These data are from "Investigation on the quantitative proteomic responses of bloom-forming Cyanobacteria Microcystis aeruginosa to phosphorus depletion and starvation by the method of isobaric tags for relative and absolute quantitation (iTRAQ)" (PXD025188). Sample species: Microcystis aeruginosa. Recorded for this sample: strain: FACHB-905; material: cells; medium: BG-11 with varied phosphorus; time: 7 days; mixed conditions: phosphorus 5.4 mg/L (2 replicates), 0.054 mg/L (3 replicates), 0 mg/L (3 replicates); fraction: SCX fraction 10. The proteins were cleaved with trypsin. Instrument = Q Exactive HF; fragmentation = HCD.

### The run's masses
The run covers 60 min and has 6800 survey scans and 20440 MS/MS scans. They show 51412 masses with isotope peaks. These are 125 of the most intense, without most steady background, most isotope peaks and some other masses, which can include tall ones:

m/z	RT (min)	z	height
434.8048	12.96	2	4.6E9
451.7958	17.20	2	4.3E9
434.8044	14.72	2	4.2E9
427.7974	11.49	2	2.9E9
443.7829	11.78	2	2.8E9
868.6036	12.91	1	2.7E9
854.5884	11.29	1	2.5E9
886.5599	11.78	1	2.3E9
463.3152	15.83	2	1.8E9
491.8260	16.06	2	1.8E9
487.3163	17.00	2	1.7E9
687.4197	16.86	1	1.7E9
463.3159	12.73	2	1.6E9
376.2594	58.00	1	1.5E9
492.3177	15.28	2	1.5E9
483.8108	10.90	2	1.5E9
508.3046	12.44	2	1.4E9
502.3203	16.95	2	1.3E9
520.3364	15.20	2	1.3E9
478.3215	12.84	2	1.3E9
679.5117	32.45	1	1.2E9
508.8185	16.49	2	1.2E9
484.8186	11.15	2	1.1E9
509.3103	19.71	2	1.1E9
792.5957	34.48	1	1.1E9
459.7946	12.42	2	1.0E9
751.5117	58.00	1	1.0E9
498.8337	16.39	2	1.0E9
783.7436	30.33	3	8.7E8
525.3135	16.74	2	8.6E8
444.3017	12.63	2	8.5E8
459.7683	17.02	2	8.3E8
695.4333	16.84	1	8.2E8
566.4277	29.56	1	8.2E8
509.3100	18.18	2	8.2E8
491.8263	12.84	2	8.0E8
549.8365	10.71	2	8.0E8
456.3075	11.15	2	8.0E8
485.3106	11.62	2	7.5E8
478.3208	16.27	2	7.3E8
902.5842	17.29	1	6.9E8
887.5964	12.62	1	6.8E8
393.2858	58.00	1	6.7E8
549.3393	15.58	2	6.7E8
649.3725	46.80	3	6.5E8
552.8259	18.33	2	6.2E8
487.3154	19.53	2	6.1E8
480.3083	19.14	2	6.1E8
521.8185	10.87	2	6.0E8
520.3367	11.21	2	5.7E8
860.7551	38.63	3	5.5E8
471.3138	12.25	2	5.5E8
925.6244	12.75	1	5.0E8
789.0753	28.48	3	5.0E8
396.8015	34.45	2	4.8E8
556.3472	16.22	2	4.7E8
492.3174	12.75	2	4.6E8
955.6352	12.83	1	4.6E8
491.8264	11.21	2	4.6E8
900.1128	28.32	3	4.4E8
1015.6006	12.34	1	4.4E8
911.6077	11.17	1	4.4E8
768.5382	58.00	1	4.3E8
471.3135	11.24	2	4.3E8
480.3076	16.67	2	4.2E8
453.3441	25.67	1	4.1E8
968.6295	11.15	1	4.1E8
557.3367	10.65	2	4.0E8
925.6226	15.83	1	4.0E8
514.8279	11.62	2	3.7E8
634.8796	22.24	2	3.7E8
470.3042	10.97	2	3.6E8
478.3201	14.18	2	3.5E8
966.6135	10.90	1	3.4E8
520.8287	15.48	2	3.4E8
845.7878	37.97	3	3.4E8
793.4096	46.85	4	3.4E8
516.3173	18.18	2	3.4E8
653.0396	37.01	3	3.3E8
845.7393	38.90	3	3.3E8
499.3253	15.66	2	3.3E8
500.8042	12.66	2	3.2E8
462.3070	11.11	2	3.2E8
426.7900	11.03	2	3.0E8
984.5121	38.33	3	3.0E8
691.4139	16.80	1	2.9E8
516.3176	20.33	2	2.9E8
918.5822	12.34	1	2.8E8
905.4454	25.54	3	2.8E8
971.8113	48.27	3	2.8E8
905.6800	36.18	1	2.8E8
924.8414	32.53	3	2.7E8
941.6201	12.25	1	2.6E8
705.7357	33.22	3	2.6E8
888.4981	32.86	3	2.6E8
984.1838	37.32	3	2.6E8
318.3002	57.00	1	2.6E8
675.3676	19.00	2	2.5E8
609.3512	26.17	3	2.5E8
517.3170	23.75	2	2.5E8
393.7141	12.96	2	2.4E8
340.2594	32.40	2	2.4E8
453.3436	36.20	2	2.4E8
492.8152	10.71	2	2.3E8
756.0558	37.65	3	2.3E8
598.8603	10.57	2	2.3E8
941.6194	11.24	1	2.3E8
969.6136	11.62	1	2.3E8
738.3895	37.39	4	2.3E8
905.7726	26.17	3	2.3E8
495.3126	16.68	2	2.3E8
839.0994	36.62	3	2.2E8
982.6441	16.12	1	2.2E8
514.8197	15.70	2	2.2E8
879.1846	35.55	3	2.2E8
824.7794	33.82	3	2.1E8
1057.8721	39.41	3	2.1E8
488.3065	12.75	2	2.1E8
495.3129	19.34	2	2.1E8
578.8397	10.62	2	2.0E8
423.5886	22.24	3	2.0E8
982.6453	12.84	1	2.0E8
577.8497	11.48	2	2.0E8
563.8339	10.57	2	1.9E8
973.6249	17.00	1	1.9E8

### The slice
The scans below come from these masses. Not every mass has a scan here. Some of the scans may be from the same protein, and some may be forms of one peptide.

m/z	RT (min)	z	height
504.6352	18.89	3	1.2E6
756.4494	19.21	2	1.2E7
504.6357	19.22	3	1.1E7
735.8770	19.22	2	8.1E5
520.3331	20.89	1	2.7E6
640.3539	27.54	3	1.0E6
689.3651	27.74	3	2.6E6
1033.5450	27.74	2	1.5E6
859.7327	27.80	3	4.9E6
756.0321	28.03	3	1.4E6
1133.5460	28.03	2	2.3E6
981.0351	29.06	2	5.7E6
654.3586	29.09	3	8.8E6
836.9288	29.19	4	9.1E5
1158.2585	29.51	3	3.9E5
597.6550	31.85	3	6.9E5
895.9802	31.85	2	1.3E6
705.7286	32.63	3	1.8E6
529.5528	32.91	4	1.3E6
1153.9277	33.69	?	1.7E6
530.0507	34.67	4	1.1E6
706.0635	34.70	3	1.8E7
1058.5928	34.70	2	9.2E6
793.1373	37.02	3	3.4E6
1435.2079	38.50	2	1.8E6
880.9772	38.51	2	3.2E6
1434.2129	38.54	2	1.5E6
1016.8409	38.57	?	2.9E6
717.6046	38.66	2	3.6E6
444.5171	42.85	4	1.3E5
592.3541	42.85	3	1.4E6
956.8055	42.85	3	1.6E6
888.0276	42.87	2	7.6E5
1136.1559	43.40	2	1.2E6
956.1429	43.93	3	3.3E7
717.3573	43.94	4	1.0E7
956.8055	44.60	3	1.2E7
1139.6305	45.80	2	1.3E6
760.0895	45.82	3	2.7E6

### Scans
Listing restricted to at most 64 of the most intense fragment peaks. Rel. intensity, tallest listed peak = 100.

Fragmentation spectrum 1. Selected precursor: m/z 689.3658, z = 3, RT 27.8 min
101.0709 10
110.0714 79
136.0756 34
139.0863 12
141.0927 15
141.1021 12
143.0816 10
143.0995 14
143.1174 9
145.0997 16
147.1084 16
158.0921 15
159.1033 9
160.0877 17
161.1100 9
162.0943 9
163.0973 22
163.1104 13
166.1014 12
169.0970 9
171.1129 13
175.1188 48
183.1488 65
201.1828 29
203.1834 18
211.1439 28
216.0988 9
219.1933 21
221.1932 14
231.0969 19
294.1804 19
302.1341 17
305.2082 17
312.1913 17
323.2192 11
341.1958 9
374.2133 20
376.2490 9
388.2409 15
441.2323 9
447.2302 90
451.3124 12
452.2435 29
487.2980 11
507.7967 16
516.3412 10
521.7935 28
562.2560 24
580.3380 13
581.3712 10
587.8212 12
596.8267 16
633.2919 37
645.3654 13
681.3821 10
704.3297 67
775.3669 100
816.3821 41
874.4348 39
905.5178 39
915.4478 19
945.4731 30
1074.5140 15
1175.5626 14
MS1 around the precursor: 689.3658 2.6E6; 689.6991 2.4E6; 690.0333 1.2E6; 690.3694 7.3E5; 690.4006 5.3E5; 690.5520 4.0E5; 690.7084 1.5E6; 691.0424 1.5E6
Top hit: M[Oxidation]K[iTRAQ8plex]TPLTEAVAAADSQGR
Match probability: 0.99
Source protein: Phycocyanin alpha subunit (cpcA1, B0JHB6)
Peak annotations: 101.0709 is immonium Q, 158.0921 is y1-17, 175.1188 is y1, 294.1804 is internal TPL-18, 302.1341 is internal TEA, 312.1913 is internal TPL, 341.1958 is b3^2, 441.2323 is internal PLTE, 447.2302 is y4, 516.3412 is b2-64, 562.2560 is y5, 580.3380 is b2, 587.8212 is b8-18^2, 596.8267 is b8^2, 633.2919 is y6, 681.3821 is b3, 704.3297 is y7, 775.3669 is y8, 874.4348 is y9, 945.4731 is y10, 1074.5140 is y11, 1175.5626 is y12

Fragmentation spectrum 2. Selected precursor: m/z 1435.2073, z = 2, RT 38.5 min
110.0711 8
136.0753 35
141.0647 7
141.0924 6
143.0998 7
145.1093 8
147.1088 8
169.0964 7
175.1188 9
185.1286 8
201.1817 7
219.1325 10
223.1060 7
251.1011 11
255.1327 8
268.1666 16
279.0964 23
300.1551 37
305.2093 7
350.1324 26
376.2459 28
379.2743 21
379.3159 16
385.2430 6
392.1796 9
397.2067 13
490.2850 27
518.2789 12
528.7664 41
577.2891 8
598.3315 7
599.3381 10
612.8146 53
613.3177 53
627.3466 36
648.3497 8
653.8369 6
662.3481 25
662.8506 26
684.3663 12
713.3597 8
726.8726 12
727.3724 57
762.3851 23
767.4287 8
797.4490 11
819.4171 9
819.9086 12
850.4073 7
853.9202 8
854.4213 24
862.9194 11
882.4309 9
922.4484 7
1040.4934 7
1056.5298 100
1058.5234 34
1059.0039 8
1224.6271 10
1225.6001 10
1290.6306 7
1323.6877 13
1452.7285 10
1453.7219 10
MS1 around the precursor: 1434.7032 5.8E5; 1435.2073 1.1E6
Top hit: [iTRAQ8plex]-ANHGLSGDPAVEANSYIDYAIN[Deamidated]ALS as its M+2 isotope
Match probability: 0.70
Also possible: [iTRAQ8plex]-ANHGLSGDPAVEANSYIDYAINALS as its M+3 isotope - 0.15; anything else - 0.15
A deamidated peptide is hard to tell from a heavier isotope of the unmodified one.
Source protein: Phycocyanin alpha subunit (cpcA1, B0JHB6)
Peak annotations (first sequence): 110.0711 is immonium H, 136.0753 is immonium Y, 219.1325 is y2, 300.1551 is internal AVE, 305.2093 is tag ion, 350.1324 is internal DYA, 376.2459 is b1, 392.1796 is internal YID, 397.2067 is internal PAVE, 490.2850 is b2, 518.2789 is y5, 627.3466 is b3, 684.3663 is b4, 726.8726 is b12^2, 727.3724 is b12^2 13C, 762.3851 is b13^2, 797.4490 is b5, 819.4171 is b14^2, 853.9202 is b15-18^2, 854.4213 is b15-17^2, 862.9194 is b15^2, 1056.5298 is b8, 1058.5234 is b18^2, 1224.6271 is b10, 1323.6877 is b11, 1452.7285 is b12, 1453.7219 is b12 13C

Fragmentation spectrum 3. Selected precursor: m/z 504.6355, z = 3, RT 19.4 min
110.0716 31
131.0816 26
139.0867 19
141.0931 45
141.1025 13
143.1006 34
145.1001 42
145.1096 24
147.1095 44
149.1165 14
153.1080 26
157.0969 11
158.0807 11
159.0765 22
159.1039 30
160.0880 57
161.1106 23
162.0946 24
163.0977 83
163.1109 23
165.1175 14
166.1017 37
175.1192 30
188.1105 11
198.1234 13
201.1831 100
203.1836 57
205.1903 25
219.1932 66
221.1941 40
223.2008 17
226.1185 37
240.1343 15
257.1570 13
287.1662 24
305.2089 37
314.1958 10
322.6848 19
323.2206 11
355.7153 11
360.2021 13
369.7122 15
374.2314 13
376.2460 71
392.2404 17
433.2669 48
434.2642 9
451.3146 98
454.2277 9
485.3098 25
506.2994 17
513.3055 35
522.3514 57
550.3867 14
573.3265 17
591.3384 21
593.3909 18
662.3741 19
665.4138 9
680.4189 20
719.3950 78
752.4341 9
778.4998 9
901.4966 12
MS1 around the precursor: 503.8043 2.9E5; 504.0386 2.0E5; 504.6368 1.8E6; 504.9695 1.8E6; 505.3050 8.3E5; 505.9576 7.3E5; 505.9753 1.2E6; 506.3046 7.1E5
Top hit: [iTRAQ8plex]-QASAGLSAAK[iTRAQ8plex]
Match probability: 0.99
Source protein: Phycocyanin alpha subunit (cpcA1, B0JHB6)
Peak annotations: 305.2089 is tag ion, 433.2669 is b1, 451.3146 is y1, 522.3514 is y2, 573.3265 is b3-18, 591.3384 is b3, 593.3909 is y3, 662.3741 is b4, 680.4189 is y4, 719.3950 is b5, 901.4966 is b7-18

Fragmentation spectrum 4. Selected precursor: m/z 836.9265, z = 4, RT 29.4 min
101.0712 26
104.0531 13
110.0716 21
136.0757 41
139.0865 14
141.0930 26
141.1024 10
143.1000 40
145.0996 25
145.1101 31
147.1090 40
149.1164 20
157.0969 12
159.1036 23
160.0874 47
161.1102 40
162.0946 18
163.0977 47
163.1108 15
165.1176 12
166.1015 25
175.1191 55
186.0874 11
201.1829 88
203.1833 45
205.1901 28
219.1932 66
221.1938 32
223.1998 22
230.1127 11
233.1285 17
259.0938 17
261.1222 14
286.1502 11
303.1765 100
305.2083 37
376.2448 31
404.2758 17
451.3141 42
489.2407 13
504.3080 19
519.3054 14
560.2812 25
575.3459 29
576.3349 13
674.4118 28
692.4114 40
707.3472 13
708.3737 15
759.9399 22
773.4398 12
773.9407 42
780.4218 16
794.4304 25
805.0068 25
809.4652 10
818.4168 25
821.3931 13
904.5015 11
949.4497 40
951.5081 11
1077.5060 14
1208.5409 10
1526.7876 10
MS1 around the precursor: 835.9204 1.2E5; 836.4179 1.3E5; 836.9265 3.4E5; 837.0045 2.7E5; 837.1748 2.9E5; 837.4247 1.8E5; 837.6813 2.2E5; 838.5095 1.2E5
Top hit: [iTRAQ8plex]-AQAVYNK[iTRAQ8plex]YPYTTQMQGANFAADQR
Match probability: 0.99
Source protein: Phycocyanin alpha subunit (cpcA1, B0JHB6)
Peak annotations: 101.0712 is immonium Q, 104.0531 is immonium M, 136.0757 is immonium Y, 175.1191 is y1, 286.1502 is y2-17, 303.1765 is y2, 376.2448 is b1, 489.2407 is y4, 504.3080 is b2, 560.2812 is y5, 575.3459 is b3, 674.4118 is b4, 692.4114 is b7^2, 707.3472 is y6, 773.9407 is b8^2, 821.3931 is y7, 949.4497 is y9, 951.5081 is b6, 1077.5060 is y10, 1208.5409 is y11

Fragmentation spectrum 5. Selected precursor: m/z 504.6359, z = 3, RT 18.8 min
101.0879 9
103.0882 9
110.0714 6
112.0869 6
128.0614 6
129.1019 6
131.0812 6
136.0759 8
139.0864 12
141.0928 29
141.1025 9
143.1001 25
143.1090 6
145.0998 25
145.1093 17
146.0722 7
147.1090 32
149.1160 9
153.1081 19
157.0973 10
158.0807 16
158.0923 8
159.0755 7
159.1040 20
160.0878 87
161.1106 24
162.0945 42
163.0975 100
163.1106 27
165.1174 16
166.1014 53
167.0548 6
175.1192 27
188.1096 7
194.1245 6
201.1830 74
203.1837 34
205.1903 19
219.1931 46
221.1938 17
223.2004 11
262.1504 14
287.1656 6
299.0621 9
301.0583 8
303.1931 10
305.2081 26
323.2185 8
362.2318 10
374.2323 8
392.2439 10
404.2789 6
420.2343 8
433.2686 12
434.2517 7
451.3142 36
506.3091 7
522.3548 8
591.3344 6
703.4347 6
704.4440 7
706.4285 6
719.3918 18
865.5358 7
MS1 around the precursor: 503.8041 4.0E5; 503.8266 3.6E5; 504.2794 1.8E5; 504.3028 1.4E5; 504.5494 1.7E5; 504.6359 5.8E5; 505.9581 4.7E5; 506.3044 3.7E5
The same precursor as scan 3. The peaks in common include that scan's b1, b3, b5, y1 and y2.
Top hit: [iTRAQ8plex]-QASAGLSAAK[iTRAQ8plex]
Match probability: 0.90
Source protein: Phycocyanin alpha subunit (cpcA1, B0JHB6)
Peak annotations: 305.2081 is tag ion, 433.2686 is b1, 451.3142 is y1, 522.3548 is y2, 591.3344 is b3, 719.3918 is b5

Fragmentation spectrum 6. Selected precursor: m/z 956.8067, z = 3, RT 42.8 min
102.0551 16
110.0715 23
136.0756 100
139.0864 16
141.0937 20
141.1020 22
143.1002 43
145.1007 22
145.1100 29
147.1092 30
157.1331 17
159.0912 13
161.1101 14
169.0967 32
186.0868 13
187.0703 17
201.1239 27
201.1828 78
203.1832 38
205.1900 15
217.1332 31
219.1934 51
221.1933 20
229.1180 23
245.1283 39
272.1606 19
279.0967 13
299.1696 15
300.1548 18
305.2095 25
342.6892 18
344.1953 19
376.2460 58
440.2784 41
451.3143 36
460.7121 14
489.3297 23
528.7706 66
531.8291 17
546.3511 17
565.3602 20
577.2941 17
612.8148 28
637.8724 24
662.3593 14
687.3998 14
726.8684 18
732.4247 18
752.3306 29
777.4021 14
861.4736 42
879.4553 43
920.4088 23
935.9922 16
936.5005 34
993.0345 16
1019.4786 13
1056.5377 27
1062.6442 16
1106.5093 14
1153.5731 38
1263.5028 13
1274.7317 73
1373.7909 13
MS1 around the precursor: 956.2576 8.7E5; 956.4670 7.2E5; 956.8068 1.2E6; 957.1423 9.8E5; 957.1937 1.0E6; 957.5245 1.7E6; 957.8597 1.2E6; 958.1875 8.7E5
Top hit: [iTRAQ8plex]-ANHGLSGDPAVEANSYIDYAINALS as its M+2 isotope
Match probability: 0.25
Also possible: [iTRAQ8plex]-ANHGLSGDPAVEAN[Deamidated]SYIDYAINALS as its M+1 isotope - 0.15; [iTRAQ8plex]-ANHGLSGDPAVEANSYIDYAIN[Deamidated]ALS as its M+1 isotope - 0.15; anything else - 0.45
A deamidated peptide is hard to tell from a heavier isotope of the unmodified one.
Source protein: Phycocyanin alpha subunit (cpcA1, B0JHB6), if the peptide is right
Peak annotations (first sequence): 102.0551 is immonium E, 110.0715 is immonium H, 136.0756 is immonium Y, 201.1239 is y2-18, 272.1606 is y3-18, 299.1696 is internal AIN, 300.1548 is internal AVE, 305.2095 is tag ion, 342.6892 is b4^2, 376.2460 is b1, 528.7706 is b8^2, 577.2941 is b9^2, 612.8148 is b10^2, 662.3593 is b11^2, 726.8684 is b12^2, 1056.5377 is b8, 1153.5731 is b9

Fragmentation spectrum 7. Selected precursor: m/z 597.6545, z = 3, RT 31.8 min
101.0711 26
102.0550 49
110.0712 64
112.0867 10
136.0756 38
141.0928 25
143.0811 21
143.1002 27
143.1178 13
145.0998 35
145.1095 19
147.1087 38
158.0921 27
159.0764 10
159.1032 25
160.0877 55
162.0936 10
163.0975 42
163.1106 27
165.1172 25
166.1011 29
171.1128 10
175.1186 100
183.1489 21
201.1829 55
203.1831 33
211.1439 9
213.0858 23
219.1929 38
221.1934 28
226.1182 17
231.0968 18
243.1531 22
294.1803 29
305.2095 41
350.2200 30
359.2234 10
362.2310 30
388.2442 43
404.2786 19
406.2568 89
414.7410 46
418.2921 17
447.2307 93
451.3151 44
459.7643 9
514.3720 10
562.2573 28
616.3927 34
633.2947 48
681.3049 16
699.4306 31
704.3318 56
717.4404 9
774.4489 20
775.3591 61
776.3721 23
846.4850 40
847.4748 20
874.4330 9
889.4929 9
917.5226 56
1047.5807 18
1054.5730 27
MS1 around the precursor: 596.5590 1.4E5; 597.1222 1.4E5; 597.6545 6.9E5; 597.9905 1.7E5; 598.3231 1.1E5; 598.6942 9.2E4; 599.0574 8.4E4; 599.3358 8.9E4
Compared with scan 1, the neutral mass is about 275.13 Da lighter. The peaks in common include scan 1's y1, y4, y5, y6, y7, y8 and y9. Moved by the same mass: that scan's b3 to 406.2568 (b1 here).
Top hit: [iTRAQ8plex]-TPLTEAVAAADSQGR
Match probability: 0.99
Source protein: Phycocyanin alpha subunit (cpcA1, B0JHB6)
Peak annotations: 101.0711 is immonium Q, 102.0550 is immonium E, 112.0867 is immonium R-17, 158.0921 is y1-17, 175.1186 is y1, 305.2095 is tag ion, 406.2568 is b1, 447.2307 is y4, 562.2573 is y5, 616.3927 is b3, 633.2947 is y6, 699.4306 is b4-18, 704.3318 is y7, 717.4404 is b4, 775.3591 is y8, 846.4850 is b5, 874.4330 is y9, 917.5226 is b6

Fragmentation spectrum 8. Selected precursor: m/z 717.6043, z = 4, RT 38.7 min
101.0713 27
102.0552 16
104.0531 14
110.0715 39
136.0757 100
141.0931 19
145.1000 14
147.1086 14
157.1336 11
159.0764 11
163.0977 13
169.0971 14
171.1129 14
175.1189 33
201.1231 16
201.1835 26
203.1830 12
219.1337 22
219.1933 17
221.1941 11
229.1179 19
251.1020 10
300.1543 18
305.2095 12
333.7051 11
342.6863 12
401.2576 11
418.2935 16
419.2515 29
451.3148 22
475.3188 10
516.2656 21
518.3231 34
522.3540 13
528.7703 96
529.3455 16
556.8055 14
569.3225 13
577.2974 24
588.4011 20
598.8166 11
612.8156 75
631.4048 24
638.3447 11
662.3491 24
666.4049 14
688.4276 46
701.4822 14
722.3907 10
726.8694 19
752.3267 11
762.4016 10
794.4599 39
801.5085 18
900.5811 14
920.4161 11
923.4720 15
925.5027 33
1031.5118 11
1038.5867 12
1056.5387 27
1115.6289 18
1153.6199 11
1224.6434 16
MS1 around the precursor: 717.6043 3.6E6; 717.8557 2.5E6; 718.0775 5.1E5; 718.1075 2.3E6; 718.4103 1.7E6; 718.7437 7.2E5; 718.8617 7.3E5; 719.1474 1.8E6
Top hit: [iTRAQ8plex]-ANHGLSGDPAVEANSYIDYAIN[Deamidated]ALS
Match probability: 0.50
Also possible: [iTRAQ8plex]-ANHGLSGDPAVEAN[Deamidated]SYIDYAINALS - 0.30; [iTRAQ8plex]-ANHGLSGDPAVEANSYIDYAINALS as its M+1 isotope - 0.10
A deamidated peptide is hard to tell from a heavier isotope of the unmodified one.
Source protein: Phycocyanin alpha subunit (cpcA1, B0JHB6)
Peak annotations (first sequence): 102.0552 is immonium E, 110.0715 is immonium H, 136.0757 is immonium Y, 201.1231 is y2-18, 219.1337 is y2, 300.1543 is internal AVE, 305.2095 is tag ion, 342.6863 is b4^2, 528.7703 is b8^2, 577.2974 is b9^2, 612.8156 is b10^2, 662.3491 is b11^2, 726.8694 is b12^2, 1056.5387 is b8

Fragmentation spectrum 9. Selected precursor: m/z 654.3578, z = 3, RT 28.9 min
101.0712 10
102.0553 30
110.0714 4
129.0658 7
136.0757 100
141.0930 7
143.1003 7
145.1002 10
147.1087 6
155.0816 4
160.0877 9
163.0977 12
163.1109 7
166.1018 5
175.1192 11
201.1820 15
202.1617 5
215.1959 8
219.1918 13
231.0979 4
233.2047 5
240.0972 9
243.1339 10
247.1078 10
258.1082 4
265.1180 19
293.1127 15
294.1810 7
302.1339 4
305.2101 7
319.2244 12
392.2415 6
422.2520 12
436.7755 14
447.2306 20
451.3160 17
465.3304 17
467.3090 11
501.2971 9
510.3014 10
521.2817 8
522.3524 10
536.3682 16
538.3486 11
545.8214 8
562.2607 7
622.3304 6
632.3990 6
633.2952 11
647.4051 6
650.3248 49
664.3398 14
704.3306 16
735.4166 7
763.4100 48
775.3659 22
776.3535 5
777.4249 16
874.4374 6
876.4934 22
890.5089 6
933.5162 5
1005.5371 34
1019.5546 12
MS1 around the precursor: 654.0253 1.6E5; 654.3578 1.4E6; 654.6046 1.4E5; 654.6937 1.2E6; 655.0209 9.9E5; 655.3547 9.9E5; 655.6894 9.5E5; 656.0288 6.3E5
Compared with scan 7, this peptide measures about 170.11 Da heavier. The peaks in common include that scan's y1, y4, y5, y6, y7, y8 and y9.
Top hit: [Acetyl]-K[iTRAQ8plex]TPLTEAVAAADSQGR
Match probability: 0.90
Source protein: Phycocyanin alpha subunit (cpcA1, B0JHB6)
Peak annotations: 101.0712 is immonium Q, 102.0553 is immonium E, 175.1192 is y1, 305.2101 is tag ion, 447.2306 is y4, 562.2607 is y5, 633.2952 is y6, 704.3306 is y7, 775.3659 is y8, 874.4374 is y9

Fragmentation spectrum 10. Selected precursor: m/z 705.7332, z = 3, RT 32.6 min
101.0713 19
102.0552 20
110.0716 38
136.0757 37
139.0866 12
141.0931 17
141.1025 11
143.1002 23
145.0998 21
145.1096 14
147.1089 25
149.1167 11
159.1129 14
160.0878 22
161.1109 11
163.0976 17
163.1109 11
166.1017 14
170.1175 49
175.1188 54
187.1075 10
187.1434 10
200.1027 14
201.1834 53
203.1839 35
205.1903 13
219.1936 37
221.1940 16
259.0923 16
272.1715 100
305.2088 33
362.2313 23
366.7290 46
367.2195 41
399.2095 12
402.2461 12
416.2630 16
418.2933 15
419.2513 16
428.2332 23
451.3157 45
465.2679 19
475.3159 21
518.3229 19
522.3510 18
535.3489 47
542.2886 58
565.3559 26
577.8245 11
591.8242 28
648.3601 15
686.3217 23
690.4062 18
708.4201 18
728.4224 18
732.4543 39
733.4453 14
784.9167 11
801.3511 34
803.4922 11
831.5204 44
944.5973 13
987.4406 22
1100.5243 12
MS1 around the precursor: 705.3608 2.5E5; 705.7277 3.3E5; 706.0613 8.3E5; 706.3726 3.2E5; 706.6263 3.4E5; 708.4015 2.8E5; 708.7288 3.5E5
Top hit: [iTRAQ8plex]-ANSLISGAAQAVYNK[iTRAQ8plex]
Match probability: 0.90
Source protein: Phycocyanin alpha subunit (cpcA1, B0JHB6)
Peak annotations: 101.0713 is immonium Q, 136.0757 is immonium Y, 305.2088 is tag ion, 451.3157 is y1, 565.3559 is y2, 690.4062 is b4, 728.4224 is y3, 803.4922 is b5

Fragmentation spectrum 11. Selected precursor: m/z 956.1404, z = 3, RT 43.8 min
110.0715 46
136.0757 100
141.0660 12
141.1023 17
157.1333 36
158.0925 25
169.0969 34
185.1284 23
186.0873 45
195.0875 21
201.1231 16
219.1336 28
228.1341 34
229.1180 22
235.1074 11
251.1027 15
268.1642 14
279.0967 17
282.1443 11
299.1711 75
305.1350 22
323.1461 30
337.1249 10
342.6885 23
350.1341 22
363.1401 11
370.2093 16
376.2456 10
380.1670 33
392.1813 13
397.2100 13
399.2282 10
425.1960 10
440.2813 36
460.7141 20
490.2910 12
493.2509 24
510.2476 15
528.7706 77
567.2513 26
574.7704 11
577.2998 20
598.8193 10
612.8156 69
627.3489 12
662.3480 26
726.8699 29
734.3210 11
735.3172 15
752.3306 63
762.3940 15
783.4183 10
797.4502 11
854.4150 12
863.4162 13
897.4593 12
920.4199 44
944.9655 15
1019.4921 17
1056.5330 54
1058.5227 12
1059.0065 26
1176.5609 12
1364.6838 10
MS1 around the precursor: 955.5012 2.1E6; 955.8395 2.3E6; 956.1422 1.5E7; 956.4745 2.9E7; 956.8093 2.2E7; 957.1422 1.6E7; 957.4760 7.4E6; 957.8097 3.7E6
Top hit: [iTRAQ8plex]-ANHGLSGDPAVEANSYIDYAINALS
Match probability: 0.99
Source protein: Phycocyanin alpha subunit (cpcA1, B0JHB6)
Peak annotations: 110.0715 is immonium H, 136.0757 is immonium Y, 201.1231 is y2-18, 219.1336 is y2, 268.1642 is internal PAV, 299.1711 is internal AIN, 342.6885 is b4^2, 350.1341 is internal DYA, 370.2093 is internal AINA, 376.2456 is b1, 392.1813 is internal YID, 399.2282 is b5^2, 490.2910 is b2, 528.7706 is b8^2, 577.2998 is b9^2, 612.8156 is b10^2, 627.3489 is b3, 662.3480 is b11^2, 726.8699 is b12^2, 762.3940 is b13^2, 797.4502 is b5, 854.4150 is b15-17^2, 1056.5330 is b8

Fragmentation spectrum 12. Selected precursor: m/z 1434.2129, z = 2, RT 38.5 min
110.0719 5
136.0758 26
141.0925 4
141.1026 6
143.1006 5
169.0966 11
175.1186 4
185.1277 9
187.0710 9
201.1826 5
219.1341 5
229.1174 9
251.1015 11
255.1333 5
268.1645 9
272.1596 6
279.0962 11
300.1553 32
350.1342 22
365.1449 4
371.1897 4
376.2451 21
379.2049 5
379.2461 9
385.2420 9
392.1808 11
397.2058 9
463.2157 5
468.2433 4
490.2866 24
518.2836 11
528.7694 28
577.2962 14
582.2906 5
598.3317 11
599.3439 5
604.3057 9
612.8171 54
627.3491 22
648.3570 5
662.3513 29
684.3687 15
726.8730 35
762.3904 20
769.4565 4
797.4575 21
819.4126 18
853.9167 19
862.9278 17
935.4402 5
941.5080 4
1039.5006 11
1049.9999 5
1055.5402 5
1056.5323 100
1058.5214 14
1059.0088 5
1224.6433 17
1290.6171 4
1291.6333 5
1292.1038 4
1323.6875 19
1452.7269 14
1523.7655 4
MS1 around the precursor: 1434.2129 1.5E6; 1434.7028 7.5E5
Top hit: [iTRAQ8plex]-ANHGLSGDPAVEANSYIDYAINALS as its M+1 isotope
Match probability: 0.85
Also possible: [iTRAQ8plex]-ANHGLSGDPAVEANSYIDYAIN[Deamidated]ALS - 0.10
A deamidated peptide is hard to tell from a heavier isotope of the unmodified one.
Source protein: Phycocyanin alpha subunit (cpcA1, B0JHB6)
Peak annotations (first sequence): 110.0719 is immonium H, 136.0758 is immonium Y, 141.1026 is internal PA-28, 169.0966 is internal PA, 185.1277 is internal AI, 219.1341 is y2, 229.1174 is internal VE, 251.1015 is internal SY, 268.1645 is internal PAV, 272.1596 is y3-18, 279.0962 is internal DY, 300.1553 is internal AVE, 350.1342 is internal DYA, 365.1449 is internal NSY, 371.1897 is internal AVEA, 376.2451 is b1, 392.1808 is internal YID, 397.2058 is internal PAVE, 463.2157 is internal IDYA, 468.2433 is internal PAVEA, 490.2866 is b2, 582.2906 is internal PAVEAN, 627.3491 is b3, 684.3687 is b4, 726.8730 is b12^2, 762.3904 is b13^2, 769.4565 is a5, 797.4575 is b5, 819.4126 is b14^2, 853.9167 is b15-18^2, 862.9278 is b15^2, 935.4402 is b16-18^2, 941.5080 is b7, 1039.5006 is b8-17, 1049.9999 is b18-17^2, 1056.5323 is b8, 1058.5214 is b18^2, 1224.6433 is b10, 1323.6875 is b11, 1452.7269 is b12, 1523.7655 is b13

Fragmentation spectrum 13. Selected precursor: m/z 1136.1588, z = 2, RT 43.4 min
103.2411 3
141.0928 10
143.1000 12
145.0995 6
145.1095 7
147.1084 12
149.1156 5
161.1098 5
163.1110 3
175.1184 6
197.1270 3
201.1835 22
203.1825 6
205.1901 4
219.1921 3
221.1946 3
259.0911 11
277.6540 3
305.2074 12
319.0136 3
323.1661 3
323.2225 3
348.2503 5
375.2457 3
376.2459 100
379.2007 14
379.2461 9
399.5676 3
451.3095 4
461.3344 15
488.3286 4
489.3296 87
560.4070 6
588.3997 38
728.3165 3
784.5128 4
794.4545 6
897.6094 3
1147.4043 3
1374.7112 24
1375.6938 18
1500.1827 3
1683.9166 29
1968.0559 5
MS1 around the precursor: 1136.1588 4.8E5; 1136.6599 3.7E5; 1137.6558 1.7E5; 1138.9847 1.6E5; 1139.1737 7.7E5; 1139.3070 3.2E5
Top hit: [iTRAQ8plex]-AIVPVLPPQEEFPYVLR
Match probability: 0.90
Source protein: Polyribonucleotide nucleotidyltransferase (pnp, B0JYC3)
Peak annotations: 175.1184 is y1, 197.1270 is internal VP, 259.0911 is internal EE, 348.2503 is a1, 376.2459 is b1, 461.3344 is a2, 489.3296 is b2, 560.4070 is a3, 588.3997 is b3, 784.5128 is b5, 794.4545 is y6, 897.6094 is b6, 1374.7112 is y11, 1683.9166 is y14

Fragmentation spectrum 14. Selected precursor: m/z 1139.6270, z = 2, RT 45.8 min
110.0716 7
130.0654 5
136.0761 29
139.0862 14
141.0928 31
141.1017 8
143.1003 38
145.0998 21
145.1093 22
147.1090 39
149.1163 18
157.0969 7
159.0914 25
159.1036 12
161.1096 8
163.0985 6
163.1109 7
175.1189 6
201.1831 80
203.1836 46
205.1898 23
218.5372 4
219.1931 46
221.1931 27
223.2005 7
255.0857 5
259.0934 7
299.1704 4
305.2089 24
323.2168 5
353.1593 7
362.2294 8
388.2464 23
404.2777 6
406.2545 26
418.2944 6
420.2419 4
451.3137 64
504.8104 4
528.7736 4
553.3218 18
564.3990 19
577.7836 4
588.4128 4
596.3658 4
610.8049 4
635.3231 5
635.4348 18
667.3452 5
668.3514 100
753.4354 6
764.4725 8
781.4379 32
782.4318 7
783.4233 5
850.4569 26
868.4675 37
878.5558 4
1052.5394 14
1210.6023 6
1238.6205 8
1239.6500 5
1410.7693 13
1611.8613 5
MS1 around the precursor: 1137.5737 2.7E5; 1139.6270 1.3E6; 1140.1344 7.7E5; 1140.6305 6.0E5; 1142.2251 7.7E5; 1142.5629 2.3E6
Top hit: [iTRAQ8plex]-TFDLSPSWYIEALK[iTRAQ8plex]
Match probability: 0.99
Source protein: Phycocyanin alpha subunit (cpcA1, B0JHB6)
Peak annotations: 136.0761 is immonium Y, 159.0914 is immonium W, 305.2089 is tag ion, 406.2545 is b1, 451.3137 is y1, 553.3218 is b2, 564.3990 is y2, 635.4348 is y3, 668.3514 is b3, 753.4354 is a4, 764.4725 is y4, 781.4379 is b4, 850.4569 is b5-18, 868.4675 is b5, 1052.5394 is b7, 1238.6205 is b8, 1410.7693 is y9

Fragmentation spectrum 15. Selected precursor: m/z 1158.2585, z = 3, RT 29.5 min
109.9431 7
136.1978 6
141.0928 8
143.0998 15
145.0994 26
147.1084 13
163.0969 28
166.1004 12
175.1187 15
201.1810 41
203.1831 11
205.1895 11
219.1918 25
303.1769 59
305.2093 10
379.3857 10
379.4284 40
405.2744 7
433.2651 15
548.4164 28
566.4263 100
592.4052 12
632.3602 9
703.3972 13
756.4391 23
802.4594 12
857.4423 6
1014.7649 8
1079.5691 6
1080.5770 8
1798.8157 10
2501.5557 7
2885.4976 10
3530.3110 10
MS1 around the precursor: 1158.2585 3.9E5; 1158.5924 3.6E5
Relative to scan 4, the neutral mass is about 128.08 Da heavier. Shared peaks include that scan's y1 and y2. Shifted by that mass, divided by the ion's charge: that scan's b6 to 1079.5691 (b8 here), b7^2 to 756.4391 (b9^2 here).
Top hit: [iTRAQ8plex]-GAAQAVYNK[iTRAQ8plex]YPYTTQMQGANFAADQR
Match probability: 0.90
Source protein: Phycocyanin alpha subunit (cpcA1, B0JHB6)
Peak annotations: 175.1187 is y1, 303.1769 is y2, 305.2093 is tag ion, 405.2744 is a2, 433.2651 is b2, 632.3602 is b4, 703.3972 is b5, 756.4391 is b9^2, 802.4594 is b6, 1079.5691 is b8, 1080.5770 is b8 13C, 1798.8157 is y16

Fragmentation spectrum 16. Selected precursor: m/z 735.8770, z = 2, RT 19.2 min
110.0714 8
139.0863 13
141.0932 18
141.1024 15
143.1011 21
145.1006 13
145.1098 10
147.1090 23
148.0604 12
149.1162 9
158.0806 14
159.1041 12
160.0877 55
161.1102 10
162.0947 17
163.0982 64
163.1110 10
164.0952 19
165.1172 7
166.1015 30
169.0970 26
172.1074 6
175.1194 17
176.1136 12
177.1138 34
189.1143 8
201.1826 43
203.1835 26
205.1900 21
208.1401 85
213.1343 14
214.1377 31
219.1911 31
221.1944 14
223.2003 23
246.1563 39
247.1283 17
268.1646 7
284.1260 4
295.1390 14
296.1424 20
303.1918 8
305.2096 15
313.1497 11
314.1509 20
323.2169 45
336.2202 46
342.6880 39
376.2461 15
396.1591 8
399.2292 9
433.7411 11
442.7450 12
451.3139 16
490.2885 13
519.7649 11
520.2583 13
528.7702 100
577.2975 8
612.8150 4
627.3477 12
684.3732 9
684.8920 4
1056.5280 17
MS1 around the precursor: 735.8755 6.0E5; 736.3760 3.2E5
Relative to scan 11, this peptide measures about 1395.66 Da lighter. The peaks in common include that scan's b1, b2, b3, b8, b8^2, b9^2 and b10^2.
Top hit: [iTRAQ8plex]-ANHGLSGDPAVE
Match probability: 0.99
Source protein: Phycocyanin alpha subunit (cpcA1, B0JHB6)
Peak annotations: 110.0714 is immonium H, 148.0604 is y1, 247.1283 is y2, 305.2096 is tag ion, 376.2461 is b1, 433.7411 is b6-18^2, 442.7450 is b6^2, 490.2885 is b2, 519.7649 is b8-18^2, 520.2583 is b8-17^2, 528.7702 is b8^2, 577.2975 is b9^2, 612.8150 is b10^2, 627.3477 is b3, 684.3732 is b4, 1056.5280 is b8

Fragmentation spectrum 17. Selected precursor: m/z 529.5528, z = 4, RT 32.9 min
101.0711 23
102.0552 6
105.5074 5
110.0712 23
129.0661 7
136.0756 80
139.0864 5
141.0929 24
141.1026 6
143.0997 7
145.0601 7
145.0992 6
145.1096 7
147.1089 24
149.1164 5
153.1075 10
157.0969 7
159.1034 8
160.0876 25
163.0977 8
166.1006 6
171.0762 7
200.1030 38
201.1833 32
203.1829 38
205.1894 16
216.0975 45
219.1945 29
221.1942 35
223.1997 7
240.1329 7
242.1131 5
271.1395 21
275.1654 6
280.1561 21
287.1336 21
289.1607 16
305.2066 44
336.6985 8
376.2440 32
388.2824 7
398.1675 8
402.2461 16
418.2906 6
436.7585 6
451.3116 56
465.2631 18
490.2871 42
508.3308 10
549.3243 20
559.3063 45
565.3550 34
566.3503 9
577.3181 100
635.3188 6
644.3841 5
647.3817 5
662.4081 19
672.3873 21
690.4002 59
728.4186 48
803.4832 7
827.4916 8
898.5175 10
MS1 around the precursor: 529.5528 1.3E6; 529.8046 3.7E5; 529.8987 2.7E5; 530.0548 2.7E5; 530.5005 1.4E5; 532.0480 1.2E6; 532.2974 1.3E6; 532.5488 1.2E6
The same neutral mass as scan 10, at another charge and at about the same time. The peaks in common include that scan's b4, b5, y1, y2 and y3.
Top hit: [iTRAQ8plex]-ANSLISGAAQAVYNK[iTRAQ8plex]
Match probability: 0.99
Source protein: Phycocyanin alpha subunit (cpcA1, B0JHB6)
Peak annotations: 101.0711 is immonium Q, 129.0661 is internal GA, 136.0756 is immonium Y, 145.0601 is internal SG, 216.0975 is internal SGA, 271.1395 is internal AAQ, 287.1336 is internal SGAA, 305.2066 is tag ion, 376.2440 is b1, 451.3116 is y1, 490.2871 is b2, 549.3243 is a3, 559.3063 is b3-18, 565.3550 is y2, 577.3181 is b3, 662.4081 is a4, 672.3873 is b4-18, 690.4002 is b4, 728.4186 is y3, 803.4832 is b5, 827.4916 is y4, 898.5175 is y5

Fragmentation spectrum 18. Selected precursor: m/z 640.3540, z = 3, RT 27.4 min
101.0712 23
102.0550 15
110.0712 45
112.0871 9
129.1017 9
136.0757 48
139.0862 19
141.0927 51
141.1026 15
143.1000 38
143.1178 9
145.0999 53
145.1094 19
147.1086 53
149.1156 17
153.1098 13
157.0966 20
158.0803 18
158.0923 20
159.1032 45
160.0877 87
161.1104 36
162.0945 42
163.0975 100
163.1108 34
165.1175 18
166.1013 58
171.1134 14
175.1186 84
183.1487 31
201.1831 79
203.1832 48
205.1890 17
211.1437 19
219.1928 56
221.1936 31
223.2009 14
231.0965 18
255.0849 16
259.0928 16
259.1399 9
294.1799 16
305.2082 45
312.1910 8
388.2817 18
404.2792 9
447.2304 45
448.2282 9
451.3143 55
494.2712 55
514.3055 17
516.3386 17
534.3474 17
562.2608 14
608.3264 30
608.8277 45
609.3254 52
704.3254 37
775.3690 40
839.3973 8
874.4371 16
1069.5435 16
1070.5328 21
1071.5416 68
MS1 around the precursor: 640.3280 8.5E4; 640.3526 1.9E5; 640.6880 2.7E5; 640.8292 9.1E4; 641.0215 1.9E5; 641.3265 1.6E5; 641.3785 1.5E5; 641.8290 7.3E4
Relative to scan 9, the neutral mass is about 42.01 Da lighter. Recurring here: scan 9's y1, y4, y5, y7, y8 and y9.
Top hit: K[iTRAQ8plex]TPLTEAVAAADSQGR
Match probability: 0.70
Also possible: [iTRAQ8plex]-KTPLTEAVAAADSQGR - 0.15
Same sequence; the site is what is uncertain.
Source protein: Phycocyanin alpha subunit (cpcA1, B0JHB6)
Peak annotations (first sequence): 101.0712 is immonium Q, 102.0550 is immonium E, 112.0871 is immonium R-17, 158.0923 is y1-17, 175.1186 is y1, 447.2304 is y4, 514.3055 is b7-18^2, 516.3386 is b2-18, 562.2608 is y5, 704.3254 is y7, 775.3690 is y8, 874.4371 is y9

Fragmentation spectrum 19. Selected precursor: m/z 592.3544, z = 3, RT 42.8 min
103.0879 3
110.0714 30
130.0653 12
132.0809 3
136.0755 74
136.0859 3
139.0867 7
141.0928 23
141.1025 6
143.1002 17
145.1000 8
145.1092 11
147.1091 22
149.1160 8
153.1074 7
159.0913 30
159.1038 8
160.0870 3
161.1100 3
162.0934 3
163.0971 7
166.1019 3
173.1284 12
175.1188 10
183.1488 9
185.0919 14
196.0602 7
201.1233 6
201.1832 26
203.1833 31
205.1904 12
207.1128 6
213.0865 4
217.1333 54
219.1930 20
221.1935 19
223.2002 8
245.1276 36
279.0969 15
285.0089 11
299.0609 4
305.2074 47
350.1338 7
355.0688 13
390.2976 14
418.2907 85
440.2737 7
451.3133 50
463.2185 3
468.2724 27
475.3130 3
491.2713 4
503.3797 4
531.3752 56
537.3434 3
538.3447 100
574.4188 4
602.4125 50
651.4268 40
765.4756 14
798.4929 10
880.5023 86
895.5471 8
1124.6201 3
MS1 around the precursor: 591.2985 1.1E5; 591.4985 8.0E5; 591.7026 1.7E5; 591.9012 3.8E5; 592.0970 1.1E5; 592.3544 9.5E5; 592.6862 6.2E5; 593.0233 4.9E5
Top hit: [iTRAQ8plex]-ILAYDPFISK[iTRAQ8plex]
Match probability: 0.99
Source protein: D-3-phosphoglycerate dehydrogenase (serA, B0JX04)
Peak annotations: 136.0755 is immonium Y, 173.1284 is internal IS-28, 185.0919 is internal DP-28, 201.1233 is internal IS, 213.0865 is internal DP, 217.1333 is internal PF-28, 245.1276 is internal PF, 279.0969 is internal YD, 305.2074 is tag ion, 350.1338 is internal AYD, 390.2976 is a1, 418.2907 is b1, 451.3133 is y1, 503.3797 is a2, 531.3752 is b2, 538.3447 is y2, 574.4188 is a3, 602.4125 is b3, 651.4268 is y3, 765.4756 is b4, 798.4929 is y4, 880.5023 is b5, 895.5471 is y5, 1124.6201 is b7

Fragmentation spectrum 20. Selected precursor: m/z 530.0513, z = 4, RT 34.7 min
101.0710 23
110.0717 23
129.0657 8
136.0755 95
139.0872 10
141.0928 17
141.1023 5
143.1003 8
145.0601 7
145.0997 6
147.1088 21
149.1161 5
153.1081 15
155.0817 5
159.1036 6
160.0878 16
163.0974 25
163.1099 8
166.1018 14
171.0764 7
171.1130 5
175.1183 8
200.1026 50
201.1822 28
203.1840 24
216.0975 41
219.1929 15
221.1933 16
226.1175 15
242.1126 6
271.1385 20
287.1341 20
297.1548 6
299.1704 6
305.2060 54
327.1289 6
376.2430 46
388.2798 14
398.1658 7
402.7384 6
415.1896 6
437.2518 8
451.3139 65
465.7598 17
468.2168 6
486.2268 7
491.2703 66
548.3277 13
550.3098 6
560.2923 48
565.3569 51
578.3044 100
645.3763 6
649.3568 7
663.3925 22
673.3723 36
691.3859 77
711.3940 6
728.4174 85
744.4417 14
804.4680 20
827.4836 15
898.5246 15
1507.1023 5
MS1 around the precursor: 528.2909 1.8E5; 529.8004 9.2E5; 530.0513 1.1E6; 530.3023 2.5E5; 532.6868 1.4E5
Top hit: [iTRAQ8plex]-AN[Deamidated]SLISGAAQAVYNK[iTRAQ8plex] as its M+1 isotope
Match probability: 0.90
Source protein: Phycocyanin alpha subunit (cpcA1, B0JHB6)
Peak annotations: 101.0710 is immonium Q, 129.0657 is internal GA, 136.0755 is immonium Y, 145.0601 is internal SG, 171.1130 is internal AV, 200.1026 is internal AQ, 216.0975 is internal SGA, 271.1385 is internal AAQ, 287.1341 is internal SGAA, 299.1704 is internal QAV, 376.2430 is b1, 451.3139 is y1, 491.2703 is b2, 548.3277 is y2-17, 550.3098 is a3, 560.2923 is b3-18, 565.3569 is y2, 578.3044 is b3, 663.3925 is a4, 673.3723 is b4-18, 691.3859 is b4, 711.3940 is y3-17, 728.4174 is y3, 804.4680 is b5, 827.4836 is y4, 898.5246 is y5

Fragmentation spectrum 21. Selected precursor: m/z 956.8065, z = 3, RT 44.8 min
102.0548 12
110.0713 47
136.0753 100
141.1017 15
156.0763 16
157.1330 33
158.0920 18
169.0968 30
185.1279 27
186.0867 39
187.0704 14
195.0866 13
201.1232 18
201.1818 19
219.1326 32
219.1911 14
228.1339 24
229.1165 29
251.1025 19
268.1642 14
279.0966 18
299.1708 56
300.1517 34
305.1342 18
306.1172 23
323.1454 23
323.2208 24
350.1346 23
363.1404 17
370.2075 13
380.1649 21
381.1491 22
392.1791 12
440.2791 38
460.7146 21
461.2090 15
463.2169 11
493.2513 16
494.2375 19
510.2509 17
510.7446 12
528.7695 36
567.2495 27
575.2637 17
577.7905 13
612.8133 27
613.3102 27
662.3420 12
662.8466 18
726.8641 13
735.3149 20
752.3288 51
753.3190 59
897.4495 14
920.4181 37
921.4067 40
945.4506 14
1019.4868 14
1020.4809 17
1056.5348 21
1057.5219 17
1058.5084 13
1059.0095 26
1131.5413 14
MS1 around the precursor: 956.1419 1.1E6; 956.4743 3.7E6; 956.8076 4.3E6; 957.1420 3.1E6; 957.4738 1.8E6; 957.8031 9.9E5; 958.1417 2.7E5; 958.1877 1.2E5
Top hit: [iTRAQ8plex]-ANHGLSGDPAVEANSYIDYAIN[Deamidated]ALS as its M+1 isotope
Match probability: 0.35
Also possible: [iTRAQ8plex]-ANHGLSGDPAVEAN[Deamidated]SYIDYAINALS as its M+1 isotope - 0.15; anything else - 0.50
Source protein: Phycocyanin alpha subunit (cpcA1, B0JHB6), if the peptide is right
Peak annotations (first sequence): 102.0548 is immonium E, 110.0713 is immonium H, 136.0753 is immonium Y, 201.1232 is y2-18, 219.1326 is y2, 268.1642 is internal PAV, 300.1517 is internal AVE, 350.1346 is internal DYA, 392.1791 is internal YID, 463.2169 is internal IDYA, 528.7695 is b8^2, 612.8133 is b10^2, 613.3102 is b10^2 13C, 662.3420 is b11^2, 662.8466 is b11^2 13C, 726.8641 is b12^2, 1056.5348 is b8, 1058.5084 is b18^2, 1059.0095 is b18^2 13C

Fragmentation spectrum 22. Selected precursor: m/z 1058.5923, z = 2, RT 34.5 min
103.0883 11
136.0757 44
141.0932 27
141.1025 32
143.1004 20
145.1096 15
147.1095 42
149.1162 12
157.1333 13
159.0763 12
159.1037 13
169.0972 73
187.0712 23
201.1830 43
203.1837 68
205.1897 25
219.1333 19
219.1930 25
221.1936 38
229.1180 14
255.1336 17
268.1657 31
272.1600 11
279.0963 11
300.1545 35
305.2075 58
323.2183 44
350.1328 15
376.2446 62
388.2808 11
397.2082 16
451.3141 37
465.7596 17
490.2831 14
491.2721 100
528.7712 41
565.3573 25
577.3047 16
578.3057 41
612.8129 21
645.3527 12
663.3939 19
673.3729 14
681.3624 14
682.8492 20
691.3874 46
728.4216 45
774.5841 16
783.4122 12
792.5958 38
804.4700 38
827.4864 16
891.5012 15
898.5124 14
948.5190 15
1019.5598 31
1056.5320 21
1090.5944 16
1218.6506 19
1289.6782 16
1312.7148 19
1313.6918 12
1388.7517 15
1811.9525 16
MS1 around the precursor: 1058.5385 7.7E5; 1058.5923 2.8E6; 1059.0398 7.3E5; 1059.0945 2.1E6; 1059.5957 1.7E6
Relative to scan 17, this peptide measures about 0.99 Da heavier. The peaks in common include scan 17's b1, y1, y2, y3, y4 and y5. Shifted by that mass: that scan's b2 to 491.2721, b3 to 578.3057, b4 to 691.3874, b5 to 804.4700.
Top hit: [iTRAQ8plex]-AN[Deamidated]SLISGAAQAVYNK[iTRAQ8plex]
Match probability: 0.99
Source protein: Phycocyanin alpha subunit (cpcA1, B0JHB6)
Peak annotations: 136.0757 is immonium Y, 305.2075 is tag ion, 376.2446 is b1, 451.3141 is y1, 491.2721 is b2, 565.3573 is y2, 578.3057 is b3, 663.3939 is a4, 673.3729 is b4-18, 691.3874 is b4, 728.4216 is y3, 804.4700 is b5, 827.4864 is y4, 891.5012 is b6, 898.5124 is y5, 948.5190 is b7, 1019.5598 is b8, 1090.5944 is b9, 1218.6506 is b10, 1289.6782 is b11, 1312.7148 is y10, 1388.7517 is b12

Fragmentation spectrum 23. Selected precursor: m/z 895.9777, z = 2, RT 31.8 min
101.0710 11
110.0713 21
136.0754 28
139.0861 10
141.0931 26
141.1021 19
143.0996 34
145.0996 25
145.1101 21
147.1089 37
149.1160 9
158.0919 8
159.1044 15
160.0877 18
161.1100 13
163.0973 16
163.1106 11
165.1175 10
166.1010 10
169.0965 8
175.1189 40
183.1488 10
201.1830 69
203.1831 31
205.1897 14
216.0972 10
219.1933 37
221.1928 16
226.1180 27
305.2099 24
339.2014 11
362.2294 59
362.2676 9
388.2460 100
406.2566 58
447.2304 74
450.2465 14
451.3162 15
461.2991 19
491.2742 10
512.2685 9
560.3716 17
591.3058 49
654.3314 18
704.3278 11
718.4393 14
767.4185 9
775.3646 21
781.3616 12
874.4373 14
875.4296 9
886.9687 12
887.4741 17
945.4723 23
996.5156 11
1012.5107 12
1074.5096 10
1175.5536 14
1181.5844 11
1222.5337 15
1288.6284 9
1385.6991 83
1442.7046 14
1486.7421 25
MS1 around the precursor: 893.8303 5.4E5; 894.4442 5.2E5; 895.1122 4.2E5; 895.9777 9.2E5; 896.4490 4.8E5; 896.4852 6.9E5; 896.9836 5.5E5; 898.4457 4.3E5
Same neutral mass as scan 7, in a different charge state and at about the same time. Shared peaks include scan 7's b1, y1, y4, y7, y8 and y9.
Top hit: [iTRAQ8plex]-TPLTEAVAAADSQGR
Match probability: 0.99
Source protein: Phycocyanin alpha subunit (cpcA1, B0JHB6)
Peak annotations: 101.0710 is immonium Q, 158.0919 is y1-17, 175.1189 is y1, 305.2099 is tag ion, 406.2566 is b1, 447.2304 is y4, 512.2685 is internal PLTEA, 704.3278 is y7, 775.3646 is y8, 874.4373 is y9, 886.9687 is p-18^2, 887.4741 is p-17^2, 945.4723 is y10, 1074.5096 is y11, 1175.5536 is y12, 1288.6284 is y13, 1385.6991 is y14

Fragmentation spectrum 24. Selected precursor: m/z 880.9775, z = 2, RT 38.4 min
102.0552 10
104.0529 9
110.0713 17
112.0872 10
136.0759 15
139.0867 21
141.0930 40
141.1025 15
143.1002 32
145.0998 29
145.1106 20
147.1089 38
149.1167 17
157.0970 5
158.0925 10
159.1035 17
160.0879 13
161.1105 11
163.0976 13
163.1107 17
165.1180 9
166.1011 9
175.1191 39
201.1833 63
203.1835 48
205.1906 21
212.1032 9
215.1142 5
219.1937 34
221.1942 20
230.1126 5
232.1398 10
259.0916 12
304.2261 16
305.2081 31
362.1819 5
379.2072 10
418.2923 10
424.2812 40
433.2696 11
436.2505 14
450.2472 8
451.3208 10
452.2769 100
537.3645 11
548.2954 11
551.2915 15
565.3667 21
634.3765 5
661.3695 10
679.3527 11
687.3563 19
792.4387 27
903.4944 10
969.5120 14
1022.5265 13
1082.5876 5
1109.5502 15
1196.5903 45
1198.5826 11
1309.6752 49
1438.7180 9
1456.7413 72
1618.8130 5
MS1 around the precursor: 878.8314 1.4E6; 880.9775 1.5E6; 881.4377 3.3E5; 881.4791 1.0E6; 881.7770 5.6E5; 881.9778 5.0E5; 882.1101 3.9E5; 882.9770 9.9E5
Top hit: [iTRAQ8plex]-FLSSTEIQTAFGR
Match probability: 0.99
Source protein: Phycocyanin alpha subunit (cpcA1, B0JHB6)
Peak annotations: 102.0552 is immonium E, 112.0872 is immonium R-17, 158.0925 is y1-17, 175.1191 is y1, 215.1142 is y2-17, 232.1398 is y2, 362.1819 is y3-17, 379.2072 is y3, 424.2812 is a1, 450.2472 is y4, 452.2769 is b1, 537.3645 is a2, 551.2915 is y5, 565.3667 is b2, 634.3765 is b3-18, 679.3527 is y6, 792.4387 is y7, 969.5120 is b6, 1022.5265 is y9, 1082.5876 is b7, 1109.5502 is y10, 1196.5903 is y11, 1309.6752 is y12

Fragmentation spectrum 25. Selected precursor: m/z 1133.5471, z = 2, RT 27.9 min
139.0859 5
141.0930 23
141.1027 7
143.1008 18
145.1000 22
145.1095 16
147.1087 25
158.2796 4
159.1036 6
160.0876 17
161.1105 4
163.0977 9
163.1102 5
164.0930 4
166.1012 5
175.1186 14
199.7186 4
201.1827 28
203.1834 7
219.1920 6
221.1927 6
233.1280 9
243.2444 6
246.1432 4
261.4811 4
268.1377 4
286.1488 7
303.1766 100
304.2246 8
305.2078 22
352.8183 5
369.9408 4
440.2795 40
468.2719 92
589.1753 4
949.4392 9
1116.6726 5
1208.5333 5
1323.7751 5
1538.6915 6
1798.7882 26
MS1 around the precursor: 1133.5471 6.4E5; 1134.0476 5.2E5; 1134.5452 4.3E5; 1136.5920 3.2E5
Compared with scan 4, this peptide measures about 1078.60 Da lighter. The peaks in common include scan 4's y1, y2, y9 and y11.
Top hit: [iTRAQ8plex]-YPYTTQMQGANFAADQR
Match probability: 0.90
Source protein: Phycocyanin alpha subunit (cpcA1, B0JHB6)
Peak annotations: 175.1186 is y1, 286.1488 is y2-17, 303.1766 is y2, 305.2078 is tag ion, 440.2795 is a1, 468.2719 is b1, 949.4392 is y9, 1208.5333 is y11, 1538.6915 is y14, 1798.7882 is y16

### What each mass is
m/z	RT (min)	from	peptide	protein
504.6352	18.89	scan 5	[iTRAQ8plex]-QASAGLSAAK[iTRAQ8plex]	cpcA1
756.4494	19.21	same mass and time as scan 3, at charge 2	[iTRAQ8plex]-QASAGLSAAK[iTRAQ8plex]	cpcA1
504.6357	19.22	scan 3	[iTRAQ8plex]-QASAGLSAAK[iTRAQ8plex]	cpcA1
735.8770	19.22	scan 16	[iTRAQ8plex]-ANHGLSGDPAVE	cpcA1
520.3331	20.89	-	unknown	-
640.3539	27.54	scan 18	K[iTRAQ8plex]TPLTEAVAAADSQGR (site uncertain)	cpcA1
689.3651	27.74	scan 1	M[Oxidation]K[iTRAQ8plex]TPLTEAVAAADSQGR	cpcA1
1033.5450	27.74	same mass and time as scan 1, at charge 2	M[Oxidation]K[iTRAQ8plex]TPLTEAVAAADSQGR	cpcA1
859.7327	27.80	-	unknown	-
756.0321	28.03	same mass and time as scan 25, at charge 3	[iTRAQ8plex]-YPYTTQMQGANFAADQR	cpcA1
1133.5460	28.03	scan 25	[iTRAQ8plex]-YPYTTQMQGANFAADQR	cpcA1
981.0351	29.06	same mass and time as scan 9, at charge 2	[Acetyl]-K[iTRAQ8plex]TPLTEAVAAADSQGR	cpcA1
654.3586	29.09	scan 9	[Acetyl]-K[iTRAQ8plex]TPLTEAVAAADSQGR	cpcA1
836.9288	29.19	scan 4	[iTRAQ8plex]-AQAVYNK[iTRAQ8plex]YPYTTQMQGANFAADQR	cpcA1
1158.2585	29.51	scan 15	[iTRAQ8plex]-GAAQAVYNK[iTRAQ8plex]YPYTTQMQGANFAADQR	cpcA1
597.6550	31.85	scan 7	[iTRAQ8plex]-TPLTEAVAAADSQGR	cpcA1
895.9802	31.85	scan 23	[iTRAQ8plex]-TPLTEAVAAADSQGR	cpcA1
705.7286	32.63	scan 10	[iTRAQ8plex]-ANSLISGAAQAVYNK[iTRAQ8plex]	cpcA1
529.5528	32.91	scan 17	[iTRAQ8plex]-ANSLISGAAQAVYNK[iTRAQ8plex]	cpcA1
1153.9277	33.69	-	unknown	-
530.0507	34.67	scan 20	[iTRAQ8plex]-AN[Deamidated]SLISGAAQAVYNK[iTRAQ8plex] as its M+1 isotope	cpcA1
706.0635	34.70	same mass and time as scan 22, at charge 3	[iTRAQ8plex]-AN[Deamidated]SLISGAAQAVYNK[iTRAQ8plex]	cpcA1
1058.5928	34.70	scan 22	[iTRAQ8plex]-AN[Deamidated]SLISGAAQAVYNK[iTRAQ8plex]	cpcA1
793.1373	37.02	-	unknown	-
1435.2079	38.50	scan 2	[iTRAQ8plex]-ANHGLSGDPAVEANSYIDYAIN[Deamidated]ALS as its M+2 isotope (uncertain)	cpcA1
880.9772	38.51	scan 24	[iTRAQ8plex]-FLSSTEIQTAFGR	cpcA1
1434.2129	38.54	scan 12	[iTRAQ8plex]-ANHGLSGDPAVEANSYIDYAINALS as its M+1 isotope	cpcA1
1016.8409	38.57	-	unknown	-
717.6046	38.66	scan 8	[iTRAQ8plex]-ANHGLSGDPAVEANSYIDYAIN[Deamidated]ALS (uncertain)	cpcA1
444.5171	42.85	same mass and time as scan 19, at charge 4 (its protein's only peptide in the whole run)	[iTRAQ8plex]-ILAYDPFISK[iTRAQ8plex]	serA (rests on one peptide)
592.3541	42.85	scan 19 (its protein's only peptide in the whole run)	[iTRAQ8plex]-ILAYDPFISK[iTRAQ8plex]	serA (rests on one peptide)
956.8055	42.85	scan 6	[iTRAQ8plex]-ANHGLSGDPAVEANSYIDYAINALS as its M+2 isotope (only a guess)	cpcA1, if the peptide is right
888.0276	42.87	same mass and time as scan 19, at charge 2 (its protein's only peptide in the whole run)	[iTRAQ8plex]-ILAYDPFISK[iTRAQ8plex]	serA (rests on one peptide)
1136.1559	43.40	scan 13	[iTRAQ8plex]-AIVPVLPPQEEFPYVLR	pnp
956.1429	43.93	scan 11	[iTRAQ8plex]-ANHGLSGDPAVEANSYIDYAINALS	cpcA1
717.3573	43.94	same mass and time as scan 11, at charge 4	[iTRAQ8plex]-ANHGLSGDPAVEANSYIDYAINALS	cpcA1
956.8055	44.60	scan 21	[iTRAQ8plex]-ANHGLSGDPAVEANSYIDYAIN[Deamidated]ALS as its M+1 isotope (only a guess)	cpcA1, if the peptide is right
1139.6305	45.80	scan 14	[iTRAQ8plex]-TFDLSPSWYIEALK[iTRAQ8plex]	cpcA1
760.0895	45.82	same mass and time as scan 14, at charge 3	[iTRAQ8plex]-TFDLSPSWYIEALK[iTRAQ8plex]	cpcA1

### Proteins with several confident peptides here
- Scans 1, 2, 3, 4, 5, 7, 8, 9, 10, 11, 12, 14, 15, 16, 17, 18, 20, 22, 23, 24 and 25: 12 peptides of Phycocyanin alpha subunit (cpcA1, B0JHB6). These scans cover residues 1-30, 33-42, 48-79, 121-134 and 138-162 of its 162 residues. Scans 6 and 21 may belong here too.